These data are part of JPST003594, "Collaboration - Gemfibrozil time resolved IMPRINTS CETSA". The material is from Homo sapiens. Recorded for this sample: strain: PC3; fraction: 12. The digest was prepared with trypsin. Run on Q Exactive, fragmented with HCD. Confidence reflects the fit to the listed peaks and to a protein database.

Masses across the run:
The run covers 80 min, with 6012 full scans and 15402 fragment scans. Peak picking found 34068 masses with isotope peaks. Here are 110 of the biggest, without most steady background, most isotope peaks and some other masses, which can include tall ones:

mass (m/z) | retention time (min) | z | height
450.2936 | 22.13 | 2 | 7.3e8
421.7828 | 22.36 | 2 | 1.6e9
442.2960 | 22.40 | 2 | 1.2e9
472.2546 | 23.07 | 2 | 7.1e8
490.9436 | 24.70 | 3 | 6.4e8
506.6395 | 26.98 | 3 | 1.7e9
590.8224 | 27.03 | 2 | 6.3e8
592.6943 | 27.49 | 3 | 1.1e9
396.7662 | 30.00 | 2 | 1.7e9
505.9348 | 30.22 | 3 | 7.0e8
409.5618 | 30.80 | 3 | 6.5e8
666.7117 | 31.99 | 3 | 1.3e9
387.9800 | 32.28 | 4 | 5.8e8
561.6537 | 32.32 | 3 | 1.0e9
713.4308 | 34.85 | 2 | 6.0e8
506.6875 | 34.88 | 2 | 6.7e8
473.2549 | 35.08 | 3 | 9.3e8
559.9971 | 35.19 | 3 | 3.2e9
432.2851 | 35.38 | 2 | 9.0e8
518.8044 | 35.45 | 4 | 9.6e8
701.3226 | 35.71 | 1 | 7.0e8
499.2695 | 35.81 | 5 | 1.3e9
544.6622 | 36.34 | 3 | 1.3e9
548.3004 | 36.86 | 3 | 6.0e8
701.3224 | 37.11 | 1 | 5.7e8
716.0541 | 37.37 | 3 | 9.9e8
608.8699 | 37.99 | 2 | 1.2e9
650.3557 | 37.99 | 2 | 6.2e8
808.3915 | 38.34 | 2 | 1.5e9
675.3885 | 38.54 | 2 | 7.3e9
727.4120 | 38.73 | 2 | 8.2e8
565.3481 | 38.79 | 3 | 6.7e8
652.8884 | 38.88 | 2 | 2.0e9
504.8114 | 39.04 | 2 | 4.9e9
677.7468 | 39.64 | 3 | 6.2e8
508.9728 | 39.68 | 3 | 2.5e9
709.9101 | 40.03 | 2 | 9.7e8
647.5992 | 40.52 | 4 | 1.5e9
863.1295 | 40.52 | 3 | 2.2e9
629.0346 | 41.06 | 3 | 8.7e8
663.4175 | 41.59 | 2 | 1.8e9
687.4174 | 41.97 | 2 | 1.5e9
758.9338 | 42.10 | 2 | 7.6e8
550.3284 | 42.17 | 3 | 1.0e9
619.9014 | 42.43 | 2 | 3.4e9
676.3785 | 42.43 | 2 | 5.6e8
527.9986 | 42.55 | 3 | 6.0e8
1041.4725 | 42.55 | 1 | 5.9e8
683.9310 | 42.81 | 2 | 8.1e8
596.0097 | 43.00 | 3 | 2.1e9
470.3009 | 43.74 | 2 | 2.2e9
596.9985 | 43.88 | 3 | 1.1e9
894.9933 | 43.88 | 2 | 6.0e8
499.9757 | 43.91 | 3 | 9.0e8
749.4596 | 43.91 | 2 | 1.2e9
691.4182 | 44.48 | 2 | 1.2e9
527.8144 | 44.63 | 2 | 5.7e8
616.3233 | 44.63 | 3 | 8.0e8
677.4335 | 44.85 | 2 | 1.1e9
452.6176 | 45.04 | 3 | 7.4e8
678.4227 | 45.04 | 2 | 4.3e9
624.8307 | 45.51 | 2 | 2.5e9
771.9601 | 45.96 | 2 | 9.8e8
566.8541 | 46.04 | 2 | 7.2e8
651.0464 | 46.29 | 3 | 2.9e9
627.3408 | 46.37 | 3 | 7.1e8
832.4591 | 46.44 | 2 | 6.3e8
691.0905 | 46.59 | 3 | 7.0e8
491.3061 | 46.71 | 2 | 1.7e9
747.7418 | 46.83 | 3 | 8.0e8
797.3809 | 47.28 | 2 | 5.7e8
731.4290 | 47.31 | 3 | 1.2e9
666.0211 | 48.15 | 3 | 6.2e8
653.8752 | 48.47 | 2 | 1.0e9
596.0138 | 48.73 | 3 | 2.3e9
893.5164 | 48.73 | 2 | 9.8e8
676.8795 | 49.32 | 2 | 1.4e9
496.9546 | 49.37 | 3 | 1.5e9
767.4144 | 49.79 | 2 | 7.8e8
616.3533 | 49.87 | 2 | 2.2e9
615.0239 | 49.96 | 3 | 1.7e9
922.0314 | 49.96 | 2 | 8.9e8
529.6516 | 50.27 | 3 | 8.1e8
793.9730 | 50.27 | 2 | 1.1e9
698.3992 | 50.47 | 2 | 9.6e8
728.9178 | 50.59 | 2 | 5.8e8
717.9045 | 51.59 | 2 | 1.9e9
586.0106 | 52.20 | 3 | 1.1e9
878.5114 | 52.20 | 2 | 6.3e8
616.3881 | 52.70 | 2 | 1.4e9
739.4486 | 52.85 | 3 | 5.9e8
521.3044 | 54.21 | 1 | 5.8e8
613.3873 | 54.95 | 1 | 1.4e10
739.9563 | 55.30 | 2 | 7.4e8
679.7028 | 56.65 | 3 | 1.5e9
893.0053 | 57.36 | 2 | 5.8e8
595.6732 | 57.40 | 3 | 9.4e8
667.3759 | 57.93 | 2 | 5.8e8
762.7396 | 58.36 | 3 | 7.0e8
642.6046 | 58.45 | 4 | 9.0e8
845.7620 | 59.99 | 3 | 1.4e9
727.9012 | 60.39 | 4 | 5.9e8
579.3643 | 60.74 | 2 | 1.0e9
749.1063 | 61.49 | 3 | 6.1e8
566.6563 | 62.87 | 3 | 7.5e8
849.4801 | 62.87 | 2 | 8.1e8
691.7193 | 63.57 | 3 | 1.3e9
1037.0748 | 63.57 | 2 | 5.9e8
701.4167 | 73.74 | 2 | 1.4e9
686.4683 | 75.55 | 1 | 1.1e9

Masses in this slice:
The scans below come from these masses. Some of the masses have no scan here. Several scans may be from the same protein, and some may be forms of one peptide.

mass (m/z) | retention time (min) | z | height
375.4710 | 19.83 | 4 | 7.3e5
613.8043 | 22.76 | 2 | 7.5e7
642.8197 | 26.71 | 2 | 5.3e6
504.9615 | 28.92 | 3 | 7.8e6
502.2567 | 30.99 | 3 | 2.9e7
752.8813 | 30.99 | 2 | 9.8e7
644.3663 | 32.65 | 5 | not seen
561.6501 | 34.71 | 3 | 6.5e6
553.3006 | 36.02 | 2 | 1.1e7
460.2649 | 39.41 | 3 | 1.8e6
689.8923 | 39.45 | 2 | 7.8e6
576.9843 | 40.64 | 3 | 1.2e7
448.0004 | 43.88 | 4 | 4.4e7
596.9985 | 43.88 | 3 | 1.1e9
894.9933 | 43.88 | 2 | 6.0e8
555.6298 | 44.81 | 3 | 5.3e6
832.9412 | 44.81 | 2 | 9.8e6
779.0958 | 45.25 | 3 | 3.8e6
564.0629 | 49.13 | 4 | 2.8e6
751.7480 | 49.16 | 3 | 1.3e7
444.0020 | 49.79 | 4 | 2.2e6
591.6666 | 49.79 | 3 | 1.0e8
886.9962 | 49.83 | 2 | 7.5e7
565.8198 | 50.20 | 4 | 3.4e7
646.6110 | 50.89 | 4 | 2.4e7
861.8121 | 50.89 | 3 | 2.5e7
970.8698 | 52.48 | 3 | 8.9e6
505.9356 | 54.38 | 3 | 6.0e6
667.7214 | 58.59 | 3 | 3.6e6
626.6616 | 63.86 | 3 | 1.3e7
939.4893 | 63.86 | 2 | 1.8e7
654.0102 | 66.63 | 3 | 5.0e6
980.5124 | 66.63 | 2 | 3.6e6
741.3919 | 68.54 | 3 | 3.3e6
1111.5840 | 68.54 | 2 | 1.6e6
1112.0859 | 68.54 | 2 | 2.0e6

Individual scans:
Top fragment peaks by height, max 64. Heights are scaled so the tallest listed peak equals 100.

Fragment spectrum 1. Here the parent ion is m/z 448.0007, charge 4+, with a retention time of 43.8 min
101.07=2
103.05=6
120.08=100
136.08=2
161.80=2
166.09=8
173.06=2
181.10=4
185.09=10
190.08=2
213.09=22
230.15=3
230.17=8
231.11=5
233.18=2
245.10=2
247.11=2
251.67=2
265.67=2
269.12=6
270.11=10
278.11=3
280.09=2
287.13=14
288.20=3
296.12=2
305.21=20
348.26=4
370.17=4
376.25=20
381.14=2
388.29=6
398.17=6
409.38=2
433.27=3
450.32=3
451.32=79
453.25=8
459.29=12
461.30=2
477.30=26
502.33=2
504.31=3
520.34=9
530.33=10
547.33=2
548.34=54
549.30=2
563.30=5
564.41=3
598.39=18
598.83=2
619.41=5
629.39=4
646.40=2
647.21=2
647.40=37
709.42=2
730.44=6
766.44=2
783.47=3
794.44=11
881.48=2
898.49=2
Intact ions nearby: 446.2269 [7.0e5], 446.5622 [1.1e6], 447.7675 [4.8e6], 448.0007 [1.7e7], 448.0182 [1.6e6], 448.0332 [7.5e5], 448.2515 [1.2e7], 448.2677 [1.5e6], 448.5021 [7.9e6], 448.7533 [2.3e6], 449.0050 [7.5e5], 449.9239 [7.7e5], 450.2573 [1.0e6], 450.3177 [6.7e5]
Potential peptides:
1) [TMTpro]-ATAVM[Oxidation]PDGQFK[TMTpro] | near certain, 99%
From: Peroxiredoxin-1 (PRDX1, Q06830)
Identified fragments: imm. Q 101.07; imm. F 120.08; int(DG) 173.06; int(PD-CO) 185.09; int(PD) 213.09; int(M[Oxidation]P) 245.10; int(VM[Oxidation]) 247.11; int(PDG) 270.11; intact tag 305.21; a1 348.26; b1 376.25; int(PDGQ) 398.17; y1 451.32; b2-H2O 459.29; b2 477.30; a3 520.34; b3-H2O 530.33; b3 548.34; y2 598.39; a4 619.41; b4-H2O 629.39; b4 647.40; y3-NH3 709.42; b5-CH4SO 730.44; y4-NH3 766.44; y4 783.47; b5 794.44; y5-NH3 881.48; y5 898.49

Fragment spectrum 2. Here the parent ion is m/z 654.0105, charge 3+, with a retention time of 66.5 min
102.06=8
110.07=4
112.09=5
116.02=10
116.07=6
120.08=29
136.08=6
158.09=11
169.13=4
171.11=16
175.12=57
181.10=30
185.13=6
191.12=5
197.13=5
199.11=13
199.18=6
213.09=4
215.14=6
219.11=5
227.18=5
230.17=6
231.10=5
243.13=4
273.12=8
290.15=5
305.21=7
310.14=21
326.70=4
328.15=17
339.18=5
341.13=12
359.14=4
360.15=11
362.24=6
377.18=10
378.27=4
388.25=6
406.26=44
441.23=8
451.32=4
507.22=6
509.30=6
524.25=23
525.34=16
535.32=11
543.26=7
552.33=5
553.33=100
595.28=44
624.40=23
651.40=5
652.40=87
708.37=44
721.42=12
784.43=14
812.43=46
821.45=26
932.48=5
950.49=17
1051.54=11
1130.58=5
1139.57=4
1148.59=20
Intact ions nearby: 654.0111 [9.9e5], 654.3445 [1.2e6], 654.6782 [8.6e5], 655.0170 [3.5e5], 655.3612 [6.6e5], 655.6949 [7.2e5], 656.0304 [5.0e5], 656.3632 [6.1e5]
Potential peptides:
1) [TMTpro]-TFVC[Carbamidomethyl]PTEIIAFSDR | near certain, 99%
From: Peroxiredoxin-1 (PRDX1, Q06830)
Identified fragments: imm. E 102.06; imm. R-NH3 112.09; imm. F 120.08; y1-NH3 158.09; int(PT-CO) 171.11; y1 175.12; int(PT-H2O) 181.10; int(IA) 185.13; int(AF-CO) 191.12; int(PT) 199.11; int(II-CO) 199.18; int(TE-H2O) 213.09; int(EI-CO) 215.14; int(AF) 219.11; int(II) 227.18; int(TE) 231.10; int(EI) 243.13; y2-NH3 273.12; y2 290.15; intact tag 305.21; int(PTE-H2O) 310.14; int(PTE) 328.15; int(C[Carbamidomethyl]PT-H2O) 341.13; int(C[Carbamidomethyl]PT) 359.14; y3-NH3 360.15; y3 377.18; a1 378.27; b1 406.26; int(PTEI) 441.23; y4-NH3 507.22; y4 524.25; a2 525.34; b2-H2O 535.32; b2 553.33; y5 595.28; a3 624.40; b3 652.40; y6 708.37; a4 784.43; b4 812.43; y7 821.45; y8-H2O 932.48; y8 950.49; y9 1051.54; y10-H2O 1130.58; b7 1139.57; y10 1148.59

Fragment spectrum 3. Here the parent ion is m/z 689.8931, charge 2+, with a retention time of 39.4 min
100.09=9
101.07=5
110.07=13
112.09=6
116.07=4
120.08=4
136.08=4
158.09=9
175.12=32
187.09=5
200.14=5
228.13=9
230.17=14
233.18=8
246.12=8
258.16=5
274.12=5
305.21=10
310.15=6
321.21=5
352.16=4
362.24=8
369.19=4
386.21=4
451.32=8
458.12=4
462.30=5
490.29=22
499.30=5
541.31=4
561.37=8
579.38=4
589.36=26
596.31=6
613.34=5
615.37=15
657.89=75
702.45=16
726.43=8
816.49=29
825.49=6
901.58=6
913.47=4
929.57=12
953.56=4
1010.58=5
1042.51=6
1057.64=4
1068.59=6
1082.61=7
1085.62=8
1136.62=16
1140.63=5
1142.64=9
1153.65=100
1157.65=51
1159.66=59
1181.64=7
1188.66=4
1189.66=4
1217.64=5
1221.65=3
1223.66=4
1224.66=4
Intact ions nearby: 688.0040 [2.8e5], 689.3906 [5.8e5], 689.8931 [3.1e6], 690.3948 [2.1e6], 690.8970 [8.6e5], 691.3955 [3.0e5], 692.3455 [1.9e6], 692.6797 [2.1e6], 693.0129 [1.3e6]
Potential peptides:
1) [TMTpro]-GQVLNIQM[Oxidation]R | near certain, 99%
From: Lupus La protein (SSB, P05455)
Identified fragments: imm. Q 101.07; imm. R-NH3 112.09; y1-NH3 158.09; y1 175.12; y2-CH4SO 258.16; intact tag 305.21; b1 362.24; y3-CH4SO 386.21; a2 462.30; b2 490.29; y4-CH4SO 499.30; a3 561.37; b3 589.36; y5-CH4SO 613.34; precursor-CH4SO²⁺ 657.89; b4 702.45; y6-CH4SO 726.43; b5 816.49; y7-CH4SO 825.49; a6 901.58; b6 929.57; y8-CH4SO 953.56; b7 1057.64

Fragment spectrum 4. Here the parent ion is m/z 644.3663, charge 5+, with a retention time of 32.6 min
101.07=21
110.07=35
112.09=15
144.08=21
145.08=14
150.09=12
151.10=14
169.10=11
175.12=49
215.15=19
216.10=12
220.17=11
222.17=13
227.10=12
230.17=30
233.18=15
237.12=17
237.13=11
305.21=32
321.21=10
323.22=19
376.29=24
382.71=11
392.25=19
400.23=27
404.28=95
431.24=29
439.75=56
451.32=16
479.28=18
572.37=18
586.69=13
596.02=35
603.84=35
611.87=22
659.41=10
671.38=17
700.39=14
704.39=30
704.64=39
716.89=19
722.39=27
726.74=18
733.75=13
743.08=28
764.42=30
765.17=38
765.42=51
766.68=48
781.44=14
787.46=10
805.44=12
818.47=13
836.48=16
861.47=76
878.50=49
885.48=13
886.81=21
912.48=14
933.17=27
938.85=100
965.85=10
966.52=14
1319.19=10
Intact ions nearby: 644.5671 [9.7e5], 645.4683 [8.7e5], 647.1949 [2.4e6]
Potential peptides:
1) [TMTpro]-VPASQPRPESK[TMTpro]PESQIPPQRPQR | near certain, 99%
From: Ras GTPase-activating protein-binding protein 1 (G3BP1, Q13283)
Identified fragments: imm. Q 101.07; imm. R-NH3 112.09; int(PA) 169.10; y1 175.12; int(SQ) 216.10; int(PE) 227.10; intact tag 305.21; a1 376.29; y6-NH3²⁺ 382.71; y3 400.23; b1 404.28; y7-NH3²⁺ 431.24; y7²⁺ 439.75; int(QPRP) 479.28; b3 572.37; b11³⁺ 596.02; y10²⁺ 603.84; b4 659.41; b13³⁺ 671.38; b14³⁺ 700.39; int(PPQRPQ) 704.39; y12²⁺ 716.89; y16³⁺ 726.74; b15³⁺ 743.08; y6-NH3 764.42; y6 781.44; b5 787.46; y7-NH3 861.47; y7 878.50; y22³⁺ 938.85

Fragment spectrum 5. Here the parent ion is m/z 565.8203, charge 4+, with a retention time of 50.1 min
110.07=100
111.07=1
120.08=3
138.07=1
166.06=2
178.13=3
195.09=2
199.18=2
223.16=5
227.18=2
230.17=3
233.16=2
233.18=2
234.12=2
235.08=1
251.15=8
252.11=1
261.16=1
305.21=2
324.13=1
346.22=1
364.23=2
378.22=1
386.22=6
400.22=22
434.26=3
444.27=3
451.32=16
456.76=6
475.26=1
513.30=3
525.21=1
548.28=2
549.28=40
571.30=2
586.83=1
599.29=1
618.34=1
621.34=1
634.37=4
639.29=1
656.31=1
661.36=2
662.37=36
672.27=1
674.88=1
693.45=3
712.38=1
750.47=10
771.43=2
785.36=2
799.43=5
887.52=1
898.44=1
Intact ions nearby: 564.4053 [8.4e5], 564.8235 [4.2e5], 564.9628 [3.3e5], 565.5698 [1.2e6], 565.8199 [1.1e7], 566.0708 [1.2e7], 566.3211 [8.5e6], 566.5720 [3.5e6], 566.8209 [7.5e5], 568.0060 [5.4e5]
Potential peptides:
1) [TMTpro]-EDLHILFSNHGEIK[TMTpro] | near certain, 99%
From: Lupus La protein (SSB, P05455)
Identified fragments: imm. H 110.07; imm. F 120.08; int(HG) 195.09; int(IL-CO) 199.18; int(LH-CO) 223.16; int(IL) 227.18; int(LF-CO) 233.16; int(LH) 251.15; int(NH) 252.11; int(LF) 261.16; intact tag 305.21; int(HGE) 324.13; int(LHI) 364.23; b4²⁺ 400.22; b1 434.26; y5²⁺ 444.27; y1 451.32; b5²⁺ 456.76; b6²⁺ 513.30; b2 549.28; b7²⁺ 586.83; y8²⁺ 618.34; b8-H2O²⁺ 621.34; a3 634.37; b3 662.37; y9²⁺ 674.88; y3 693.45; y4 750.47; a4 771.43; b4 799.43; y5 887.52

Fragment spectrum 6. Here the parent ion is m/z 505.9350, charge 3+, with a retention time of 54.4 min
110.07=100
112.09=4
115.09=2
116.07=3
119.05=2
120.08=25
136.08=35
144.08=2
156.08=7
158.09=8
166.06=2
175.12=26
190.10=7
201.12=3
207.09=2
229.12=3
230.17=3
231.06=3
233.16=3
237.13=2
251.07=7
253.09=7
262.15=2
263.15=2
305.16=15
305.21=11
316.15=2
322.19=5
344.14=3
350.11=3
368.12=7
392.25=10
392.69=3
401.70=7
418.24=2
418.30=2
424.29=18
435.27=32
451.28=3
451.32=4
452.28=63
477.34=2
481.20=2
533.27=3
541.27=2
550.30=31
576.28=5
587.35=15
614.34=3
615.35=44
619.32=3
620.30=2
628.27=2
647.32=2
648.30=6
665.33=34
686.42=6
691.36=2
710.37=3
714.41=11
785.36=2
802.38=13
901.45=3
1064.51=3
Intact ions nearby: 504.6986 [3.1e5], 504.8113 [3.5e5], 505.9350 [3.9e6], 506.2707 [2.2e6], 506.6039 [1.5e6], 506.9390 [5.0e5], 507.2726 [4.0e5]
Potential peptides:
1) [TMTpro]-FYVHN[Deamidated]DIFR | near certain, 99%
From: Ras GTPase-activating protein-binding protein 1 (G3BP1, Q13283)
Identified fragments: imm. H 110.07; imm. R-NH3 112.09; imm. F 120.08; imm. Y 136.08; y1-NH3 158.09; y1 175.12; int(DI-CO) 201.12; int(DI) 229.12; int(N[Deamidated]D) 231.06; int(VH) 237.13; int(HN[Deamidated]) 253.09; y2-NH3 305.16; intact tag 305.21; y2 322.19; int(N[Deamidated]DI) 344.14; int(HN[Deamidated]D) 368.12; y6-H2O²⁺ 392.69; y6²⁺ 401.70; y3-NH3 418.24; a1 424.29; y3 435.27; b1 452.28; int(HN[Deamidated]DI) 481.20; y4-NH3 533.27; b6²⁺ 541.27; y4 550.30; a2 587.35; b2 615.35; y5-H2O 647.32; y5-NH3 648.30; y5 665.33; a3 686.42; b3 714.41; y6-NH3 785.36; y6 802.38; y7 901.45; y8 1064.51

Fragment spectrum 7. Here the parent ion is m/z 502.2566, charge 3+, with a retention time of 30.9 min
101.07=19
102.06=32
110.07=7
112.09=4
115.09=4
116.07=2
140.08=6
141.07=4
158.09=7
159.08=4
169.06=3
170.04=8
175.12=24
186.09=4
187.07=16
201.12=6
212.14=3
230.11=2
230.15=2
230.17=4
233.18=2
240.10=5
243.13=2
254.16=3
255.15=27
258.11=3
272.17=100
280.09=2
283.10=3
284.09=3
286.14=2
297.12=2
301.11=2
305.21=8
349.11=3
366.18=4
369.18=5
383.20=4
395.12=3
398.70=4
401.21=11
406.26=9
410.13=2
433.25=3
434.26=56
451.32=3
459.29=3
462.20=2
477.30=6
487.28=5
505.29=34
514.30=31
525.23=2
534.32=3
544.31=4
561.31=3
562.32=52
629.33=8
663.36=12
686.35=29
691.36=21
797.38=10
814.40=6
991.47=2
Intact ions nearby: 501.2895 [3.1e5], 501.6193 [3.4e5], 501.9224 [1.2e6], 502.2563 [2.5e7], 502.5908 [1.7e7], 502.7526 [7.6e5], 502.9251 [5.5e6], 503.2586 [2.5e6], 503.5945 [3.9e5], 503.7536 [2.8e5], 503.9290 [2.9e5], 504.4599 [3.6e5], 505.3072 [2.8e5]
Potential peptides:
1) [TMTpro]-EAGEQGDIEPR | near certain, 99%
From: Ras GTPase-activating protein-binding protein 1 (G3BP1, Q13283)
Identified fragments: imm. Q 101.07; imm. E 102.06; imm. R-NH3 112.09; y1-NH3 158.09; int(GE-CO) 159.08; int(GE-H2O) 169.06; y1 175.12; int(QG) 186.09; int(GE) 187.07; int(EQ-CO) 230.11; int(EQ-H2O) 240.10; int(IE) 243.13; y2-H2O 254.16; y2-NH3 255.15; int(EQ) 258.11; y2 272.17; int(GDI) 286.14; int(QGD) 301.11; intact tag 305.21; y3-H2O 383.20; y7-H2O²⁺ 398.70; y3 401.21; a1 406.26; b1 434.26; a2 477.30; b2-H2O 487.28; b2 505.29; y4 514.30; a3 534.32; b3-H2O 544.31; b3 562.32; y5 629.33; a4 663.36; y6 686.35; b4 691.36; y7-NH3 797.38; y7 814.40; b7 991.47

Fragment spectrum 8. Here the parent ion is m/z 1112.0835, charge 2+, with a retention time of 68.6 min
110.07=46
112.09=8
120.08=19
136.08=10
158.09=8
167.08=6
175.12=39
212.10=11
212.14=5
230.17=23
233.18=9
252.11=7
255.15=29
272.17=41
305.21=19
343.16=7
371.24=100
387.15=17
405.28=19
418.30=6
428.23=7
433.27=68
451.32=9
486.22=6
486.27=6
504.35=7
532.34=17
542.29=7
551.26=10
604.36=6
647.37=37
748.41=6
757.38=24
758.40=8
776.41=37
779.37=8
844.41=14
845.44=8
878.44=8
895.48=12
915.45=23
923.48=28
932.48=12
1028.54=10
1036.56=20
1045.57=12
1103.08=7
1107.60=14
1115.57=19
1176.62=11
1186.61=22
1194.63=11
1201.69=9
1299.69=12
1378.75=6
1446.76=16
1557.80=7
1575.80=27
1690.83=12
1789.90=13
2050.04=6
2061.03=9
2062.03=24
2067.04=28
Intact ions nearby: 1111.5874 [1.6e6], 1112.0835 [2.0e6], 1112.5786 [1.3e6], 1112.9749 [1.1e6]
Potential peptides:
1) [TMTpro]-QVDEFLASIASPSSDVPR at M+1 | near certain, 99%
From: Inositol hexakisphosphate and diphosphoinositol-pentakisphosphate kinase 2 (PPIP5K2, O43314)
Identified fragments: imm. R-NH3 112.09; imm. F 120.08; y1-NH3 158.09; y1 175.12; y2-NH3 255.15; y2 272.17; intact tag 305.21; int(ASPS) 343.16; y3 371.24; int(PSSD) 387.15; a1 405.28; b1 433.27; int(PSSDV) 486.22; y4 486.27; a2 504.35; b2 532.34; b3 647.37; a4 748.41; y7 757.38; b4-H2O 758.40; b4 776.41; y8 844.41; a5 895.48; y9 915.45; b5 923.48; y10 1028.54; b6 1036.56; precursor-NH3²⁺ 1103.08; b7 1107.60; y11 1115.57; b8-H2O 1176.62; y12 1186.61; b8 1194.63; y13 1299.69; b10 1378.75; y14 1446.76; y15-H2O 1557.80; y15 1575.80; y16 1690.83; y17 1789.90

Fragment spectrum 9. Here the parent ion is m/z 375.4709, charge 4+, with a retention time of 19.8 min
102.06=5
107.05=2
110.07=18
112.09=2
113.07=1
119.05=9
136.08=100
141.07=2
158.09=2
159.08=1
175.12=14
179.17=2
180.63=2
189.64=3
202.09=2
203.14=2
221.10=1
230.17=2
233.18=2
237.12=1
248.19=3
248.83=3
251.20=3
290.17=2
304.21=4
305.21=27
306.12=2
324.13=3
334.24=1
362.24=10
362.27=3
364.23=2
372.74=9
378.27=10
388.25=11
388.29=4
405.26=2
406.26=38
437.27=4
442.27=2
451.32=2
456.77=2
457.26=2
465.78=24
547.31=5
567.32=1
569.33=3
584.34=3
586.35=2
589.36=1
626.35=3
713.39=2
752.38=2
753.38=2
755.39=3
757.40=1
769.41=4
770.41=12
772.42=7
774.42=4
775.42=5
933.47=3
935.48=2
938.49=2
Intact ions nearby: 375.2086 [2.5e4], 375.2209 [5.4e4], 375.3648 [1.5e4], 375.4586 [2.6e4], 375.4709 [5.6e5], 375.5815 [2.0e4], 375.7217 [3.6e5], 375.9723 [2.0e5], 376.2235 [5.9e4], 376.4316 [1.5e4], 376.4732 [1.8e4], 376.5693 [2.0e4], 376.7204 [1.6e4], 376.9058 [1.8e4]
Potential peptides:
1) [TMTpro]-TYGEHK[TMTpro]R | near certain, 99%
From: N-acetylneuraminate-9-phosphate synthase (NANS, Q9NR45)
Identified fragments: imm. E 102.06; imm. H 110.07; imm. R-NH3 112.09; imm. Y 136.08; y1-NH3 158.09; y1 175.12; y2³⁺ 203.14; y3³⁺ 248.83; y2²⁺ 304.21; intact tag 305.21; int(GEH-H2O) 306.12; int(GEH) 324.13; y3-NH3²⁺ 364.23; y3²⁺ 372.74; a1 378.27; b1 406.26; y4²⁺ 437.27; y5-H2O²⁺ 456.77; y5-NH3²⁺ 457.26; y5²⁺ 465.78; y6²⁺ 547.31; b2 569.33; b3 626.35; b4 755.39

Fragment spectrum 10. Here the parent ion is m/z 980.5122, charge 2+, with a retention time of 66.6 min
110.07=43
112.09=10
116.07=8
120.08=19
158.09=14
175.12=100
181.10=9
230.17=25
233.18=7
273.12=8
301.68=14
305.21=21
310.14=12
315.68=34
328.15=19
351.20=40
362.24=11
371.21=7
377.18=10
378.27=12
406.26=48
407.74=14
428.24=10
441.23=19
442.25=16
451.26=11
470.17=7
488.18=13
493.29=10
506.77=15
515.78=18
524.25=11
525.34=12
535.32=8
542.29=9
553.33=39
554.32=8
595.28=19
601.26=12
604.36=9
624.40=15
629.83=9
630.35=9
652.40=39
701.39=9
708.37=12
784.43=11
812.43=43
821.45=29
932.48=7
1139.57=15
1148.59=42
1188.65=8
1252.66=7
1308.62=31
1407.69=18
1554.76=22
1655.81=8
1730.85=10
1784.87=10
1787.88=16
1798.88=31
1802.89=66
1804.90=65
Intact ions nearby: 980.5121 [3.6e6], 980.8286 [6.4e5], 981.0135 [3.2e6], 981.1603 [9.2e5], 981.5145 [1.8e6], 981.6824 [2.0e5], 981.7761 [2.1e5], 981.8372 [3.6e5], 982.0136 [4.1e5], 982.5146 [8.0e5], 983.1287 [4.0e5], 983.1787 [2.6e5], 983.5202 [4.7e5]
The same neutral mass as scan 2, at another charge and at about the same time. Shared peaks include scan 2's b7, y1, y3, y4, y5, y6, y7 and y10.
Potential peptides:
1) [TMTpro]-TFVC[Carbamidomethyl]PTEIIAFSDR | near certain, 99%
From: Peroxiredoxin-1 (PRDX1, Q06830)
Identified fragments: imm. R-NH3 112.09; imm. F 120.08; y1-NH3 158.09; y1 175.12; y2-NH3 273.12; intact tag 305.21; int(PTE-H2O) 310.14; int(PTE) 328.15; y3 377.18; a1 378.27; b1 406.26; int(PTEI) 441.23; int(C[Carbamidomethyl]PTE) 488.18; y4 524.25; a2 525.34; b2-H2O 535.32; b2 553.33; int(PTEII) 554.32; y5 595.28; a3 624.40; b3 652.40; y6 708.37; a4 784.43; b4 812.43; y7 821.45; y8-H2O 932.48; b7 1139.57; y10 1148.59; b8 1252.66; y11 1308.62; y12 1407.69; y13 1554.76

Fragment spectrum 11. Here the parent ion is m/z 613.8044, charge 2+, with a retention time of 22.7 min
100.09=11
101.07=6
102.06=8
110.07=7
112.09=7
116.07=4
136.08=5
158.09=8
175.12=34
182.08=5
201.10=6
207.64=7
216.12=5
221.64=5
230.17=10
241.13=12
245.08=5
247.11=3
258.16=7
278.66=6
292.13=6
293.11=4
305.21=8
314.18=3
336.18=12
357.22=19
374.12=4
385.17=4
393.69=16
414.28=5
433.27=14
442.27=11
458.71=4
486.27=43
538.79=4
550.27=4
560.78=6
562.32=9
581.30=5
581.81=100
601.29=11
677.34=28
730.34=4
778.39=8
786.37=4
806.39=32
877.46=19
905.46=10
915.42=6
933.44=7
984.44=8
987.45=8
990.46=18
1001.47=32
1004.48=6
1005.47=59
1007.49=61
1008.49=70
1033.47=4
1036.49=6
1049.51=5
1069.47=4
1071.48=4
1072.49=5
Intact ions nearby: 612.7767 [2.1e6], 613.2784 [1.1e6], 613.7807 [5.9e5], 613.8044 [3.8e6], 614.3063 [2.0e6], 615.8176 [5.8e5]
Potential peptides:
1) [TMTpro]-QEDEVM[Oxidation]R | near certain, 99%
From: Actin-related protein 2/3 complex subunit 3 (ARPC3, O15145)
Identified fragments: imm. Q 101.07; imm. E 102.06; imm. R-NH3 112.09; y1-NH3 158.09; y1 175.12; y2-CH4SO 258.16; intact tag 305.21; y3-CH4SO 357.22; b1 433.27; y4-CH4SO 486.27; y4 550.27; b2 562.32; precursor-CH4SO²⁺ 581.81; y5-CH4SO 601.29; b3 677.34; y6-CH4SO 730.34; a4 778.39; b4 806.39; a5 877.46; b5 905.46

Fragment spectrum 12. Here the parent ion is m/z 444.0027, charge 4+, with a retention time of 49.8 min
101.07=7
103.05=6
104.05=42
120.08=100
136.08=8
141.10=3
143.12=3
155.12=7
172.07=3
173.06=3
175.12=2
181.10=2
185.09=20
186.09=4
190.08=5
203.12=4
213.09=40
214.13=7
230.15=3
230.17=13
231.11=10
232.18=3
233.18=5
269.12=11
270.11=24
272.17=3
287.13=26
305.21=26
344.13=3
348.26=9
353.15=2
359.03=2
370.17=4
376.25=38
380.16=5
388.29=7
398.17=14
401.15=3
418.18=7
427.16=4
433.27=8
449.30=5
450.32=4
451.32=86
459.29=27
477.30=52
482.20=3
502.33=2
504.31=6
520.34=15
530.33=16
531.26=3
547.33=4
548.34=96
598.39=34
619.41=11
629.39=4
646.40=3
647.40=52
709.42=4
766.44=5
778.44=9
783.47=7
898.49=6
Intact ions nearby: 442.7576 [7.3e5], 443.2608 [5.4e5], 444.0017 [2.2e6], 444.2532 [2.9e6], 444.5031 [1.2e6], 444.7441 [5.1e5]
Relative to scan 1, the neutral mass is about 15.99 Da lighter. Shared peaks include scan 1's b1, b2, b3, b4, y1, y2, y4 and y5. Shifted by that mass: that scan's b5 to 778.44.
Potential peptides:
1) [TMTpro]-ATAVMPDGQFK[TMTpro] | near certain, 99%
From: Peroxiredoxin-1 (PRDX1, Q06830)
Identified fragments: imm. Q 101.07; imm. M 104.05; imm. F 120.08; int(DG) 173.06; int(PD-CO) 185.09; int(GQ) 186.09; int(PD) 213.09; int(PDG) 270.11; intact tag 305.21; int(MPD) 344.13; a1 348.26; b1 376.25; int(PDGQ) 398.17; int(MPDG) 401.15; a2 449.30; y1 451.32; b2-H2O 459.29; b2 477.30; a3 520.34; b3-H2O 530.33; b3 548.34; y2 598.39; a4 619.41; b4-H2O 629.39; b4 647.40; y3-NH3 709.42; y4-NH3 766.44; b5 778.44; y4 783.47; y5 898.49

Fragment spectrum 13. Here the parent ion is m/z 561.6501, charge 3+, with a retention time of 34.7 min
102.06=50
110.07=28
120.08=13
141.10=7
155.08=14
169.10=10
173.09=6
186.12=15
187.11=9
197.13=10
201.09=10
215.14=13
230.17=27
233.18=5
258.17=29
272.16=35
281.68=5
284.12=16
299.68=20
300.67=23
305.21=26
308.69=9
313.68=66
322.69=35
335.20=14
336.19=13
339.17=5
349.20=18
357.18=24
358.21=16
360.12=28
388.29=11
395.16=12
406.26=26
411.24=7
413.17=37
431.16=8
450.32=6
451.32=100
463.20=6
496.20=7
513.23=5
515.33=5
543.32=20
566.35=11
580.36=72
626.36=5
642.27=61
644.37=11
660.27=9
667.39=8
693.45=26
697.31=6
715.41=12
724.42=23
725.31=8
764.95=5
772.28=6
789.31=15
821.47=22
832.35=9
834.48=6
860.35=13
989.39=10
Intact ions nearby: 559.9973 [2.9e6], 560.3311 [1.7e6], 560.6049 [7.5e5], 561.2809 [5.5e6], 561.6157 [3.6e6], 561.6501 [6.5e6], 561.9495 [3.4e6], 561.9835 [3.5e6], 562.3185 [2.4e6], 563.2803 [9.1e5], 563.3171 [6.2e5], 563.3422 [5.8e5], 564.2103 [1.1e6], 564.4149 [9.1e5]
Potential peptides:
1) [TMTpro]-THTAFPGTDK[TMTpro] | near certain, 99%
From: Zinc finger protein 503 (ZNF503, Q96F45)
Identified fragments: imm. H 110.07; imm. F 120.08; b2²⁺ 272.16; intact tag 305.21; b3-H2O²⁺ 313.68; b3²⁺ 322.69; b4-H2O²⁺ 349.20; b4²⁺ 358.21; b1 406.26; y5²⁺ 411.24; y1 451.32; a2 515.33; b2 543.32; y2 566.35; b3-H2O 626.36; b3 644.37; y3 667.39; b4 715.41; y4 724.42; y5 821.47

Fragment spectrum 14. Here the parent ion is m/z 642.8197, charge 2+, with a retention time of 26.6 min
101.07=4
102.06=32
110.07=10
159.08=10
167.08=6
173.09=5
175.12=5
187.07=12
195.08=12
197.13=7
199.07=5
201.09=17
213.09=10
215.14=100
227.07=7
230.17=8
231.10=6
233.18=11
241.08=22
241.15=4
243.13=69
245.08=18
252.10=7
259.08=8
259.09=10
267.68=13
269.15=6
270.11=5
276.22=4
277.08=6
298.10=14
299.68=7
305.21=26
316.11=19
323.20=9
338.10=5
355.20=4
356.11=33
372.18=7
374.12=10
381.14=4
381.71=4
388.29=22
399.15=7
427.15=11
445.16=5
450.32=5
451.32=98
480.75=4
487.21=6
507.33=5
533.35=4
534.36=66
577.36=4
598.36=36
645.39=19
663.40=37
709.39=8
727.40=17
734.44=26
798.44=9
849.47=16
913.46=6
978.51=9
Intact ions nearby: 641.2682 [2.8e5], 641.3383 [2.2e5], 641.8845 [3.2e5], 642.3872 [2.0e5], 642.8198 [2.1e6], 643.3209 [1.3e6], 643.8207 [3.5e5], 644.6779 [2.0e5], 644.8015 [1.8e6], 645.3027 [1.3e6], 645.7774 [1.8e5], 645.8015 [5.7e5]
Potential peptides:
1) LEEDAEM[Oxidation]K[TMTpro] | near certain, 99%
From: Lupus La protein (SSB, P05455)
Identified fragments: imm. E 102.06; a2 215.14; b2 243.13; int(EDA-H2O) 298.10; intact tag 305.21; int(EDA) 316.11; int(EED-H2O) 356.11; b3 372.18; int(EED) 374.12; int(EEDA) 445.16; y1 451.32; b4 487.21; y2-CH4SO 534.36; y2 598.36; y3-CH4SO 663.40; y3-H2O 709.39; y3 727.40; y4-CH4SO 734.44; y4 798.44; y5-CH4SO 849.47; y5 913.46; y6-CH4SO 978.51

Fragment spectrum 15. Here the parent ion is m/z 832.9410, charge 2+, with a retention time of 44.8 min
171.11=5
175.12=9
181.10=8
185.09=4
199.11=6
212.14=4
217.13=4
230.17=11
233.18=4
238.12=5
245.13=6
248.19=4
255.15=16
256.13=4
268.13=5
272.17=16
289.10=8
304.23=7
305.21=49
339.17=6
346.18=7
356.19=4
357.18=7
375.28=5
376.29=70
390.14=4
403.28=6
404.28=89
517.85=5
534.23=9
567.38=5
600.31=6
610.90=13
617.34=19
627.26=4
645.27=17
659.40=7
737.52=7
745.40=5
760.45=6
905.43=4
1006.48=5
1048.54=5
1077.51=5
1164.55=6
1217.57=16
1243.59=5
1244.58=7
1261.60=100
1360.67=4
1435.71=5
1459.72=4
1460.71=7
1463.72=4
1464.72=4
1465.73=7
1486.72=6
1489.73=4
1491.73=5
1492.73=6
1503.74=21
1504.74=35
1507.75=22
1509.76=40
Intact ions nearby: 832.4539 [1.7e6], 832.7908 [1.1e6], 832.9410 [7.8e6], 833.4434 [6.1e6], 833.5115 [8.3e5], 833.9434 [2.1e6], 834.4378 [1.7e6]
Potential peptides:
1) [TMTpro]-VPSATC[Carbamidomethyl]QPFTPR | near certain, 99%
From: Zinc finger protein 503 (ZNF503, Q96F45)
Identified fragments: int(TP-CO) 171.11; y1 175.12; int(TP-H2O) 181.10; int(PS) 185.09; int(TP) 199.11; int(PF-CO) 217.13; int(PSA-H2O) 238.12; int(PF) 245.13; y2-NH3 255.15; int(PSA) 256.13; y2 272.17; int(C[Carbamidomethyl]Q) 289.10; intact tag 305.21; int(PFT) 346.18; y3-NH3 356.19; int(PSAT) 357.18; a1 376.29; int(TC[Carbamidomethyl]Q) 390.14; b1 404.28; y5-NH3 600.31; y5 617.34; int(PSATC[Carbamidomethyl]Q) 645.27; b4 659.40; y6 745.40; b5 760.45; y7 905.43; y8 1006.48; b7 1048.54; y9 1077.51; y10 1164.55; y11-H2O 1243.59; y11-NH3 1244.58; y11 1261.60

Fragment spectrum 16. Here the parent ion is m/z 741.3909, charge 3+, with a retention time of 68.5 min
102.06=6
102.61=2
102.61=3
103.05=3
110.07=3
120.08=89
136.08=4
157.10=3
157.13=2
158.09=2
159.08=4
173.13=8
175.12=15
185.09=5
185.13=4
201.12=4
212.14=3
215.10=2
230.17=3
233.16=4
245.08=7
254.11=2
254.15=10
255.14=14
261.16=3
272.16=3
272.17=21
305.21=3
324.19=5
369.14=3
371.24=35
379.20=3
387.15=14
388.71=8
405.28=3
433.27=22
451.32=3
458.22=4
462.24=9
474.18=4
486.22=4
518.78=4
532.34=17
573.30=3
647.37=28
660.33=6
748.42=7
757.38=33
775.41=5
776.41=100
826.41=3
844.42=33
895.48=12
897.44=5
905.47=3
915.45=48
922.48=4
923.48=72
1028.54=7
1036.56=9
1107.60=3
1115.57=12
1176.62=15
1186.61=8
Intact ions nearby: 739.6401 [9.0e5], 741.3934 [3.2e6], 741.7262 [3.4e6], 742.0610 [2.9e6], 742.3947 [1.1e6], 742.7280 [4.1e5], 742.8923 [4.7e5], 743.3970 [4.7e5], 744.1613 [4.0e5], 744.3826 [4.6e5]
Potential peptides:
1) [TMTpro]-QVDEFLASIASPSSDVPR | near certain, 99%
From: Inositol hexakisphosphate and diphosphoinositol-pentakisphosphate kinase 2 (PPIP5K2, O43314)
Identified fragments: imm. E 102.06; imm. F 120.08; int(SP-CO) 157.10; int(LA-CO) 157.13; y1-NH3 158.09; int(AS) 159.08; int(SI-CO) 173.13; y1 175.12; int(SP) 185.09; int(LA) 185.13; int(SI) 201.12; int(VD) 215.10; int(FL-CO) 233.16; int(DE) 245.08; int(LAS-H2O) 254.15; y2-NH3 255.14; int(FL) 261.16; int(LAS) 272.16; y2 272.17; intact tag 305.21; y3 371.24; y7²⁺ 379.20; int(PSSD) 387.15; a1 405.28; b1 433.27; int(PSSDV) 486.22; b2 532.34; y5 573.30; b3 647.37; y6 660.33; a4 748.42; y7 757.38; b4 776.41; y8-H2O 826.41; y8 844.42; a5 895.48; y9-H2O 897.44; b5-H2O 905.47; y9 915.45; b5 923.48; y10 1028.54; b6 1036.56; b7 1107.60; y11 1115.57; b8-H2O 1176.62; y12 1186.61

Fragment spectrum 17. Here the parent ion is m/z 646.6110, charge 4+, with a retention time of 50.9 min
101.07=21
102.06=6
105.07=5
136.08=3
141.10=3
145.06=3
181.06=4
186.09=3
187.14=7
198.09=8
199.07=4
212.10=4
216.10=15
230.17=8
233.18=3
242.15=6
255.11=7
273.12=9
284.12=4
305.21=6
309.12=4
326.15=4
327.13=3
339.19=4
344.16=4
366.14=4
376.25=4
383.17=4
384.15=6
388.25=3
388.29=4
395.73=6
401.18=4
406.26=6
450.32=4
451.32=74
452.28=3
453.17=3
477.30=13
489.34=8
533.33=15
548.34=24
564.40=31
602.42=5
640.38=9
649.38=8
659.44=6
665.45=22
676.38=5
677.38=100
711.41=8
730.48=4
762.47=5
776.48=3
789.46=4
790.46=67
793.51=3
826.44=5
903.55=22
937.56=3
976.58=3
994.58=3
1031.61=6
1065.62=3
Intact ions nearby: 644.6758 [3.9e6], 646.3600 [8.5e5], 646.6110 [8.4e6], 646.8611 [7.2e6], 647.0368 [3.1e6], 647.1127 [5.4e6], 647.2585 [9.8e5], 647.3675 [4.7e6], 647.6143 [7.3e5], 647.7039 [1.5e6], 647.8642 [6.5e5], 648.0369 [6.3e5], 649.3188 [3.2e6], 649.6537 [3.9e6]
Potential peptides:
1) [TMTpro]-TAAELLQSQGSQAGGSQTLK[TMTpro] | near certain, 99%
From: Septin-6 (SEPTIN6, Q14141)
Identified fragments: imm. Q 101.07; imm. E 102.06; int(GS) 145.06; int(QG) 186.09; int(QS-H2O) 198.09; int(QS) 216.10; int(LQ) 242.15; int(SQG-H2O) 255.11; int(SQG) 273.12; intact tag 305.21; int(QSQ-H2O) 326.15; int(QSQ) 344.16; y4-H2O²⁺ 388.25; int(QSQG) 401.18; b1 406.26; y1 451.32; b2 477.30; b3 548.34; y2 564.40; a4 649.38; y3 665.45; b4 677.38; a5 762.47; y4-NH3 776.48; b5 790.46; y4 793.51; b6 903.55; y6 937.56; y7-H2O 976.58; y7 994.58; b7 1031.61; y8 1065.62

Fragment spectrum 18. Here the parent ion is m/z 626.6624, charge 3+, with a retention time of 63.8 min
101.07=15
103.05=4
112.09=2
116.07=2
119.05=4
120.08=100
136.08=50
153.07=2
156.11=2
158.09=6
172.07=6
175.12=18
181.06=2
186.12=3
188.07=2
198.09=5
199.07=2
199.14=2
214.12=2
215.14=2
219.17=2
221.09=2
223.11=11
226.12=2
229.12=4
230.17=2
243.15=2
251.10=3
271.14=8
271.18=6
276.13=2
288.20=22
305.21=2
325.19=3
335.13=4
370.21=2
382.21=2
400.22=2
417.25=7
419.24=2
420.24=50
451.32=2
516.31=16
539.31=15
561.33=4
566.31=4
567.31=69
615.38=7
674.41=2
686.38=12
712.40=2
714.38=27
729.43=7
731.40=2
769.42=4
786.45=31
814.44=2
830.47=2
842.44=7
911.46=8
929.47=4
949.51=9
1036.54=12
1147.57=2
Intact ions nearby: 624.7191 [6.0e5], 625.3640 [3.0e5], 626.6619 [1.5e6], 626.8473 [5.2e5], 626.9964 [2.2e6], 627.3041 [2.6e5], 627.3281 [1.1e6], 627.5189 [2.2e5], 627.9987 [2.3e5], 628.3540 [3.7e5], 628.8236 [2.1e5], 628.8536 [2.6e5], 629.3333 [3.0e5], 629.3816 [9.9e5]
Potential peptides:
1) [TMTpro]-DFFQSYGNVVELR | near certain, 99%
From: Ras GTPase-activating protein-binding protein 1 (G3BP1, Q13283)
Identified fragments: imm. Q 101.07; imm. R-NH3 112.09; imm. F 120.08; imm. Y 136.08; y1-NH3 158.09; int(GN) 172.07; y1 175.12; int(NV-CO) 186.12; int(VV) 199.14; int(NV) 214.12; int(YG) 221.09; int(SY-CO) 223.11; int(VE) 229.12; int(SY) 251.10; int(GNV) 271.14; y2-NH3 271.18; int(FQ) 276.13; y2 288.20; intact tag 305.21; int(YGN) 335.13; int(GNVV) 370.21; y3-NH3 400.22; y3 417.25; b1 420.24; y4 516.31; a2 539.31; b2 567.31; y5 615.38; a3 686.38; y6-NH3 712.40; b3 714.38; y6 729.43; y7-NH3 769.42; y7 786.45; a4 814.44; b4 842.44; b5-H2O 911.46; b5 929.47; y8 949.51; y9 1036.54; y10-NH3 1147.57

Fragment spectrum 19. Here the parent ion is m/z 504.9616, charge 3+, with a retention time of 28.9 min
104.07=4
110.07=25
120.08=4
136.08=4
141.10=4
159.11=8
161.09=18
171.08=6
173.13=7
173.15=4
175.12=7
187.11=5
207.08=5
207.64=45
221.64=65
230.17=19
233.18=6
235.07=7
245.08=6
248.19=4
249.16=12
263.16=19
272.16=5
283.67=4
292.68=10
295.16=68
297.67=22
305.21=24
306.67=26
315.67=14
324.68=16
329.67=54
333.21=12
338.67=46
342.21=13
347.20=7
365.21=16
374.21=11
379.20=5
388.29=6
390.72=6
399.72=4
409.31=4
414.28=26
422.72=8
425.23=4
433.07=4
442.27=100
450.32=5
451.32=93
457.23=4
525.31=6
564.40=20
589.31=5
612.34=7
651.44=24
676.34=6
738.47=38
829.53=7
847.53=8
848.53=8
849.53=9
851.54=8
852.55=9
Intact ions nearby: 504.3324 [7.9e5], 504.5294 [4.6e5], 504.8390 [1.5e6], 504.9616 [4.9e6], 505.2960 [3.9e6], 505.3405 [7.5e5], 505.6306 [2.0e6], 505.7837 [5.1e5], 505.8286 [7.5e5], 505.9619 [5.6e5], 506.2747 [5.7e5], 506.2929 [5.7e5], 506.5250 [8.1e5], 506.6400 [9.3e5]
Potential peptides:
1) [TMTpro]-HM[Oxidation]SVSSIK[TMTpro] | near certain, 99%
From: Replication protein A 32 kDa subunit (RPA2, P15927)
Identified fragments: imm. H 110.07; int(SV-CO) 159.11; int(SV) 187.11; int(M[Oxidation]S-CO) 207.08; b1²⁺ 221.64; int(M[Oxidation]S) 235.07; b2²⁺ 295.16; intact tag 305.21; b3-H2O²⁺ 329.67; b3²⁺ 338.67; b4-H2O²⁺ 379.20; a1 414.28; b5-H2O²⁺ 422.72; b1 442.27; y1 451.32; b2-CH4SO 525.31; y2 564.40; b2 589.31; b3-CH4SO 612.34; y3 651.44; b3 676.34; y4 738.47

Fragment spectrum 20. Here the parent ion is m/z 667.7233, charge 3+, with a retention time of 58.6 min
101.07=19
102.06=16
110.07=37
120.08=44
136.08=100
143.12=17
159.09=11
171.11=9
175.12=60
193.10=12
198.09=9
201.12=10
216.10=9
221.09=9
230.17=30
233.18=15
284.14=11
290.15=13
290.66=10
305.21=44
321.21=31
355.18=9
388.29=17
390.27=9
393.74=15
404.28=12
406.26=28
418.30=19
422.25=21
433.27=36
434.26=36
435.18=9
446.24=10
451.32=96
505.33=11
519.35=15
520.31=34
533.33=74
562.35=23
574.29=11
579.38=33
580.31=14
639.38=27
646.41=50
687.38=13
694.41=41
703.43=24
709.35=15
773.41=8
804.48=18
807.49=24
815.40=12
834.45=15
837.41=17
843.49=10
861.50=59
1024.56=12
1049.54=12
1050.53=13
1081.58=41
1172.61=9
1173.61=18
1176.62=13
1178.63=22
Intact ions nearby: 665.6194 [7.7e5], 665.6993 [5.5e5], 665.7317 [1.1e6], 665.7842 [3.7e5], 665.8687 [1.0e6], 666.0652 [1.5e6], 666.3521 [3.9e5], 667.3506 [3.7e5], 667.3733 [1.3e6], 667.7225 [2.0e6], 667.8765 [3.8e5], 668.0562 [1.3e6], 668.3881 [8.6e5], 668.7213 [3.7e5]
Potential peptides:
1) [TMTpro]-EVIGTGYGILDQK[TMTpro] | near certain, 99%
From: Protein canopy homolog 3 (CNPY3, Q9BT09)
Identified fragments: imm. Q 101.07; imm. E 102.06; imm. Y 136.08; int(IG-CO) 143.12; int(IG) 171.11; int(GY-CO) 193.10; int(GTG-H2O) 198.09; int(GTG) 216.10; int(GY) 221.09; intact tag 305.21; a1 406.26; b1 434.26; y1 451.32; a2 505.33; b2 533.33; y2-NH3 562.35; y2 579.38; b3 646.41; y3 694.41; b4 703.43; b5 804.48; y4 807.49; b6-H2O 843.49; b6 861.50; b7 1024.56; b8 1081.58

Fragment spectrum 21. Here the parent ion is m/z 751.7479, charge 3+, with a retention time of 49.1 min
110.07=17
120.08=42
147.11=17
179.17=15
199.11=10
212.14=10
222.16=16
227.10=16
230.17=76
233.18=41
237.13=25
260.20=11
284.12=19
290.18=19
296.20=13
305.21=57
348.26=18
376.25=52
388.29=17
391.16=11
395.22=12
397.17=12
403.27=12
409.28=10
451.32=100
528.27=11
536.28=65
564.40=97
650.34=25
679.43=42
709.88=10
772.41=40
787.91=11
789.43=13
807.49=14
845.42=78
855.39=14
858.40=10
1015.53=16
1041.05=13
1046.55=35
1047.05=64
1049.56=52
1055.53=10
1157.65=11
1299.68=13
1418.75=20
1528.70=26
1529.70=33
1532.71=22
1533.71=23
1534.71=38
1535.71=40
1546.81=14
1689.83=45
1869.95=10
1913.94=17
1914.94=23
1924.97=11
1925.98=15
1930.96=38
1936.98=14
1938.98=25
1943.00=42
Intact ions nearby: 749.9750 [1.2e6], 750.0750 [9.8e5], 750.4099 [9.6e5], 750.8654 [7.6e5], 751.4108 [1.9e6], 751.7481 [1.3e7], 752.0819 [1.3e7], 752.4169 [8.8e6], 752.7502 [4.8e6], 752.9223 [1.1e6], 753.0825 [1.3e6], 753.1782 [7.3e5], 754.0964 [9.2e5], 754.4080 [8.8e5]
Potential peptides:
1) [TMTpro]-AC[Carbamidomethyl]PRPEGLNFQDLK[TMTpro] | near certain, 99%
From: Replication protein A 32 kDa subunit (RPA2, P15927)
Identified fragments: imm. F 120.08; int(PE-CO) 199.11; int(PE) 227.10; int(PEG) 284.12; intact tag 305.21; a1 348.26; b1 376.25; int(FQD) 391.16; b4²⁺ 395.22; y1 451.32; b7-NH3²⁺ 528.27; b2 536.28; y2 564.40; b9²⁺ 650.34; y3 679.43; b4-NH3 772.41; b11²⁺ 787.91; b4 789.43; y4 807.49; b12²⁺ 845.42; b6 1015.53; b7-NH3 1055.53; b9 1299.68; b12 1689.83

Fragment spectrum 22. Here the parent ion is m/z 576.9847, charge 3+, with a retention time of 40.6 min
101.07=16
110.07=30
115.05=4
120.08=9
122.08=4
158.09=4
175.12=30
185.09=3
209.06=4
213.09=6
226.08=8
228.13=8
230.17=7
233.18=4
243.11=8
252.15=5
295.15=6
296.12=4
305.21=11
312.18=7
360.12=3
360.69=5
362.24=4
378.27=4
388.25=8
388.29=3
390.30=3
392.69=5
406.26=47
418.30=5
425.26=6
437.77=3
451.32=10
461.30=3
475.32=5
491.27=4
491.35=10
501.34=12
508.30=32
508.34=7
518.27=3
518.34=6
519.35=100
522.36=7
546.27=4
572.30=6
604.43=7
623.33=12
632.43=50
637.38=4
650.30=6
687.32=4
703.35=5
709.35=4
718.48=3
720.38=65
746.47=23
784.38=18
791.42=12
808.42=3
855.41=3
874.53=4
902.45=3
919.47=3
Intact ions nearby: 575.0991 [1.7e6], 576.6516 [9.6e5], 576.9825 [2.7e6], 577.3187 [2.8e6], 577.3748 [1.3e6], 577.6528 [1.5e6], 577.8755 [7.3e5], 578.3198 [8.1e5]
Potential peptides:
1) [TMTpro]-TLLNQAPDM[Oxidation]LHR | near certain, 99%
From: Ras GTPase-activating protein-binding protein 1 (G3BP1, Q13283)
Identified fragments: imm. Q 101.07; imm. H 110.07; y1-NH3 158.09; y1 175.12; int(PD-CO) 185.09; int(PD) 213.09; int(LN) 228.13; int(NQ) 243.11; y2-NH3 295.15; intact tag 305.21; y2 312.18; int(PDM[Oxidation]) 360.12; y6-CH4SO²⁺ 360.69; a1 378.27; y6²⁺ 392.69; b1 406.26; y3 425.26; a2 491.35; b2-H2O 501.34; y4-CH4SO 508.30; b2 519.35; y4 572.30; a3 604.43; y5-CH4SO 623.33; b3 632.43; y5 687.32; a4 718.48; y6-CH4SO 720.38; b4 746.47; y6 784.38; y7-CH4SO 791.42; y7 855.41; b5 874.53; y8-CH4SO 919.47

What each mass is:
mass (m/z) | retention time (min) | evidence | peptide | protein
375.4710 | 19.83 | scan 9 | [TMTpro]-TYGEHK[TMTpro]R | NANS
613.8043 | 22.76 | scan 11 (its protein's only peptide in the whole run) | [TMTpro]-QEDEVM[Oxidation]R | ARPC3 (rests on one peptide)
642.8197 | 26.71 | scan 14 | LEEDAEM[Oxidation]K[TMTpro] | SSB
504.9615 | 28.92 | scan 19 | [TMTpro]-HM[Oxidation]SVSSIK[TMTpro] | RPA2
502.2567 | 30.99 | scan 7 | [TMTpro]-EAGEQGDIEPR | G3BP1
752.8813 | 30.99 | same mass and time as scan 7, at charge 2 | [TMTpro]-EAGEQGDIEPR | G3BP1
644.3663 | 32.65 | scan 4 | [TMTpro]-VPASQPRPESK[TMTpro]PESQIPPQRPQR | G3BP1
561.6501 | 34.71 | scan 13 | [TMTpro]-THTAFPGTDK[TMTpro] | ZNF503
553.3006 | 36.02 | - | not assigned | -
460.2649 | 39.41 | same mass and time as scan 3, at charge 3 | [TMTpro]-GQVLNIQM[Oxidation]R | SSB
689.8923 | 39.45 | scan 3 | [TMTpro]-GQVLNIQM[Oxidation]R | SSB
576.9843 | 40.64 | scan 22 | [TMTpro]-TLLNQAPDM[Oxidation]LHR | G3BP1
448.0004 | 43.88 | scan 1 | [TMTpro]-ATAVM[Oxidation]PDGQFK[TMTpro] | PRDX1
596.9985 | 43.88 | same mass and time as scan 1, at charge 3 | [TMTpro]-ATAVM[Oxidation]PDGQFK[TMTpro] | PRDX1
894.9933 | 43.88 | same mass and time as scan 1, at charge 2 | [TMTpro]-ATAVM[Oxidation]PDGQFK[TMTpro] | PRDX1
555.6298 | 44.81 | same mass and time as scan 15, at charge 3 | [TMTpro]-VPSATC[Carbamidomethyl]QPFTPR | ZNF503
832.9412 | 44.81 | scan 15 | [TMTpro]-VPSATC[Carbamidomethyl]QPFTPR | ZNF503
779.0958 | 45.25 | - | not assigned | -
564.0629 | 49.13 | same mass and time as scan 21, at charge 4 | [TMTpro]-AC[Carbamidomethyl]PRPEGLNFQDLK[TMTpro] | RPA2
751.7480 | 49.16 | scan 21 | [TMTpro]-AC[Carbamidomethyl]PRPEGLNFQDLK[TMTpro] | RPA2
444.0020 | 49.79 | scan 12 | [TMTpro]-ATAVMPDGQFK[TMTpro] | PRDX1
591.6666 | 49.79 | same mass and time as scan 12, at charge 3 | [TMTpro]-ATAVMPDGQFK[TMTpro] | PRDX1
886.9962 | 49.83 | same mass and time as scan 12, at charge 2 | [TMTpro]-ATAVMPDGQFK[TMTpro] | PRDX1
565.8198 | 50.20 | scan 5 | [TMTpro]-EDLHILFSNHGEIK[TMTpro] | SSB
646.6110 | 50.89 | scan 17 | [TMTpro]-TAAELLQSQGSQAGGSQTLK[TMTpro] | SEPTIN6
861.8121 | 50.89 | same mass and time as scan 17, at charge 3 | [TMTpro]-TAAELLQSQGSQAGGSQTLK[TMTpro] | SEPTIN6
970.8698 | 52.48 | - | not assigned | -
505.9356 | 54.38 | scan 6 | [TMTpro]-FYVHN[Deamidated]DIFR | G3BP1
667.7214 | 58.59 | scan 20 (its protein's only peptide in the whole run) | [TMTpro]-EVIGTGYGILDQK[TMTpro] | CNPY3 (rests on one peptide)
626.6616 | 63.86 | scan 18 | [TMTpro]-DFFQSYGNVVELR | G3BP1
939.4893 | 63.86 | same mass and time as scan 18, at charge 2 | [TMTpro]-DFFQSYGNVVELR | G3BP1
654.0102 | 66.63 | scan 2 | [TMTpro]-TFVC[Carbamidomethyl]PTEIIAFSDR | PRDX1
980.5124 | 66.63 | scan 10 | [TMTpro]-TFVC[Carbamidomethyl]PTEIIAFSDR | PRDX1
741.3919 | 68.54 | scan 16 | [TMTpro]-QVDEFLASIASPSSDVPR | PPIP5K2
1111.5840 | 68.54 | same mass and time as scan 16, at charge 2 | [TMTpro]-QVDEFLASIASPSSDVPR | PPIP5K2
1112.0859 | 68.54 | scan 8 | [TMTpro]-QVDEFLASIASPSSDVPR at M+1 | PPIP5K2

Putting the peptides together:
- Scans 1, 2, 10 and 12: 2 peptides of Peroxiredoxin-1 (PRDX1, Q06830). These scans cover residues 17-27 and 49-62 of its 199 residues.
- Scans 3, 5 and 14: 3 peptides of Lupus La protein (SSB, P05455). These scans cover residues 135-143, 217-224 and 247-260 of its 408 residues.
- Scans 4, 6, 7, 18 and 22: 5 peptides of Ras GTPase-activating protein-binding protein 1 (G3BP1, Q13283). These scans cover residues 21-32, 124-132, 277-299, 321-331 and 358-370 of its 466 residues.
- Scans 13 and 15: 2 peptides of Zinc finger protein 503 (ZNF503, Q96F45). These scans cover residues 214-225 and 541-550 of its 646 residues.
- Scans 19 and 21: 2 peptides of Replication protein A 32 kDa subunit (RPA2, P15927). These scans cover residues 218-231 and 236-243 of its 270 residues.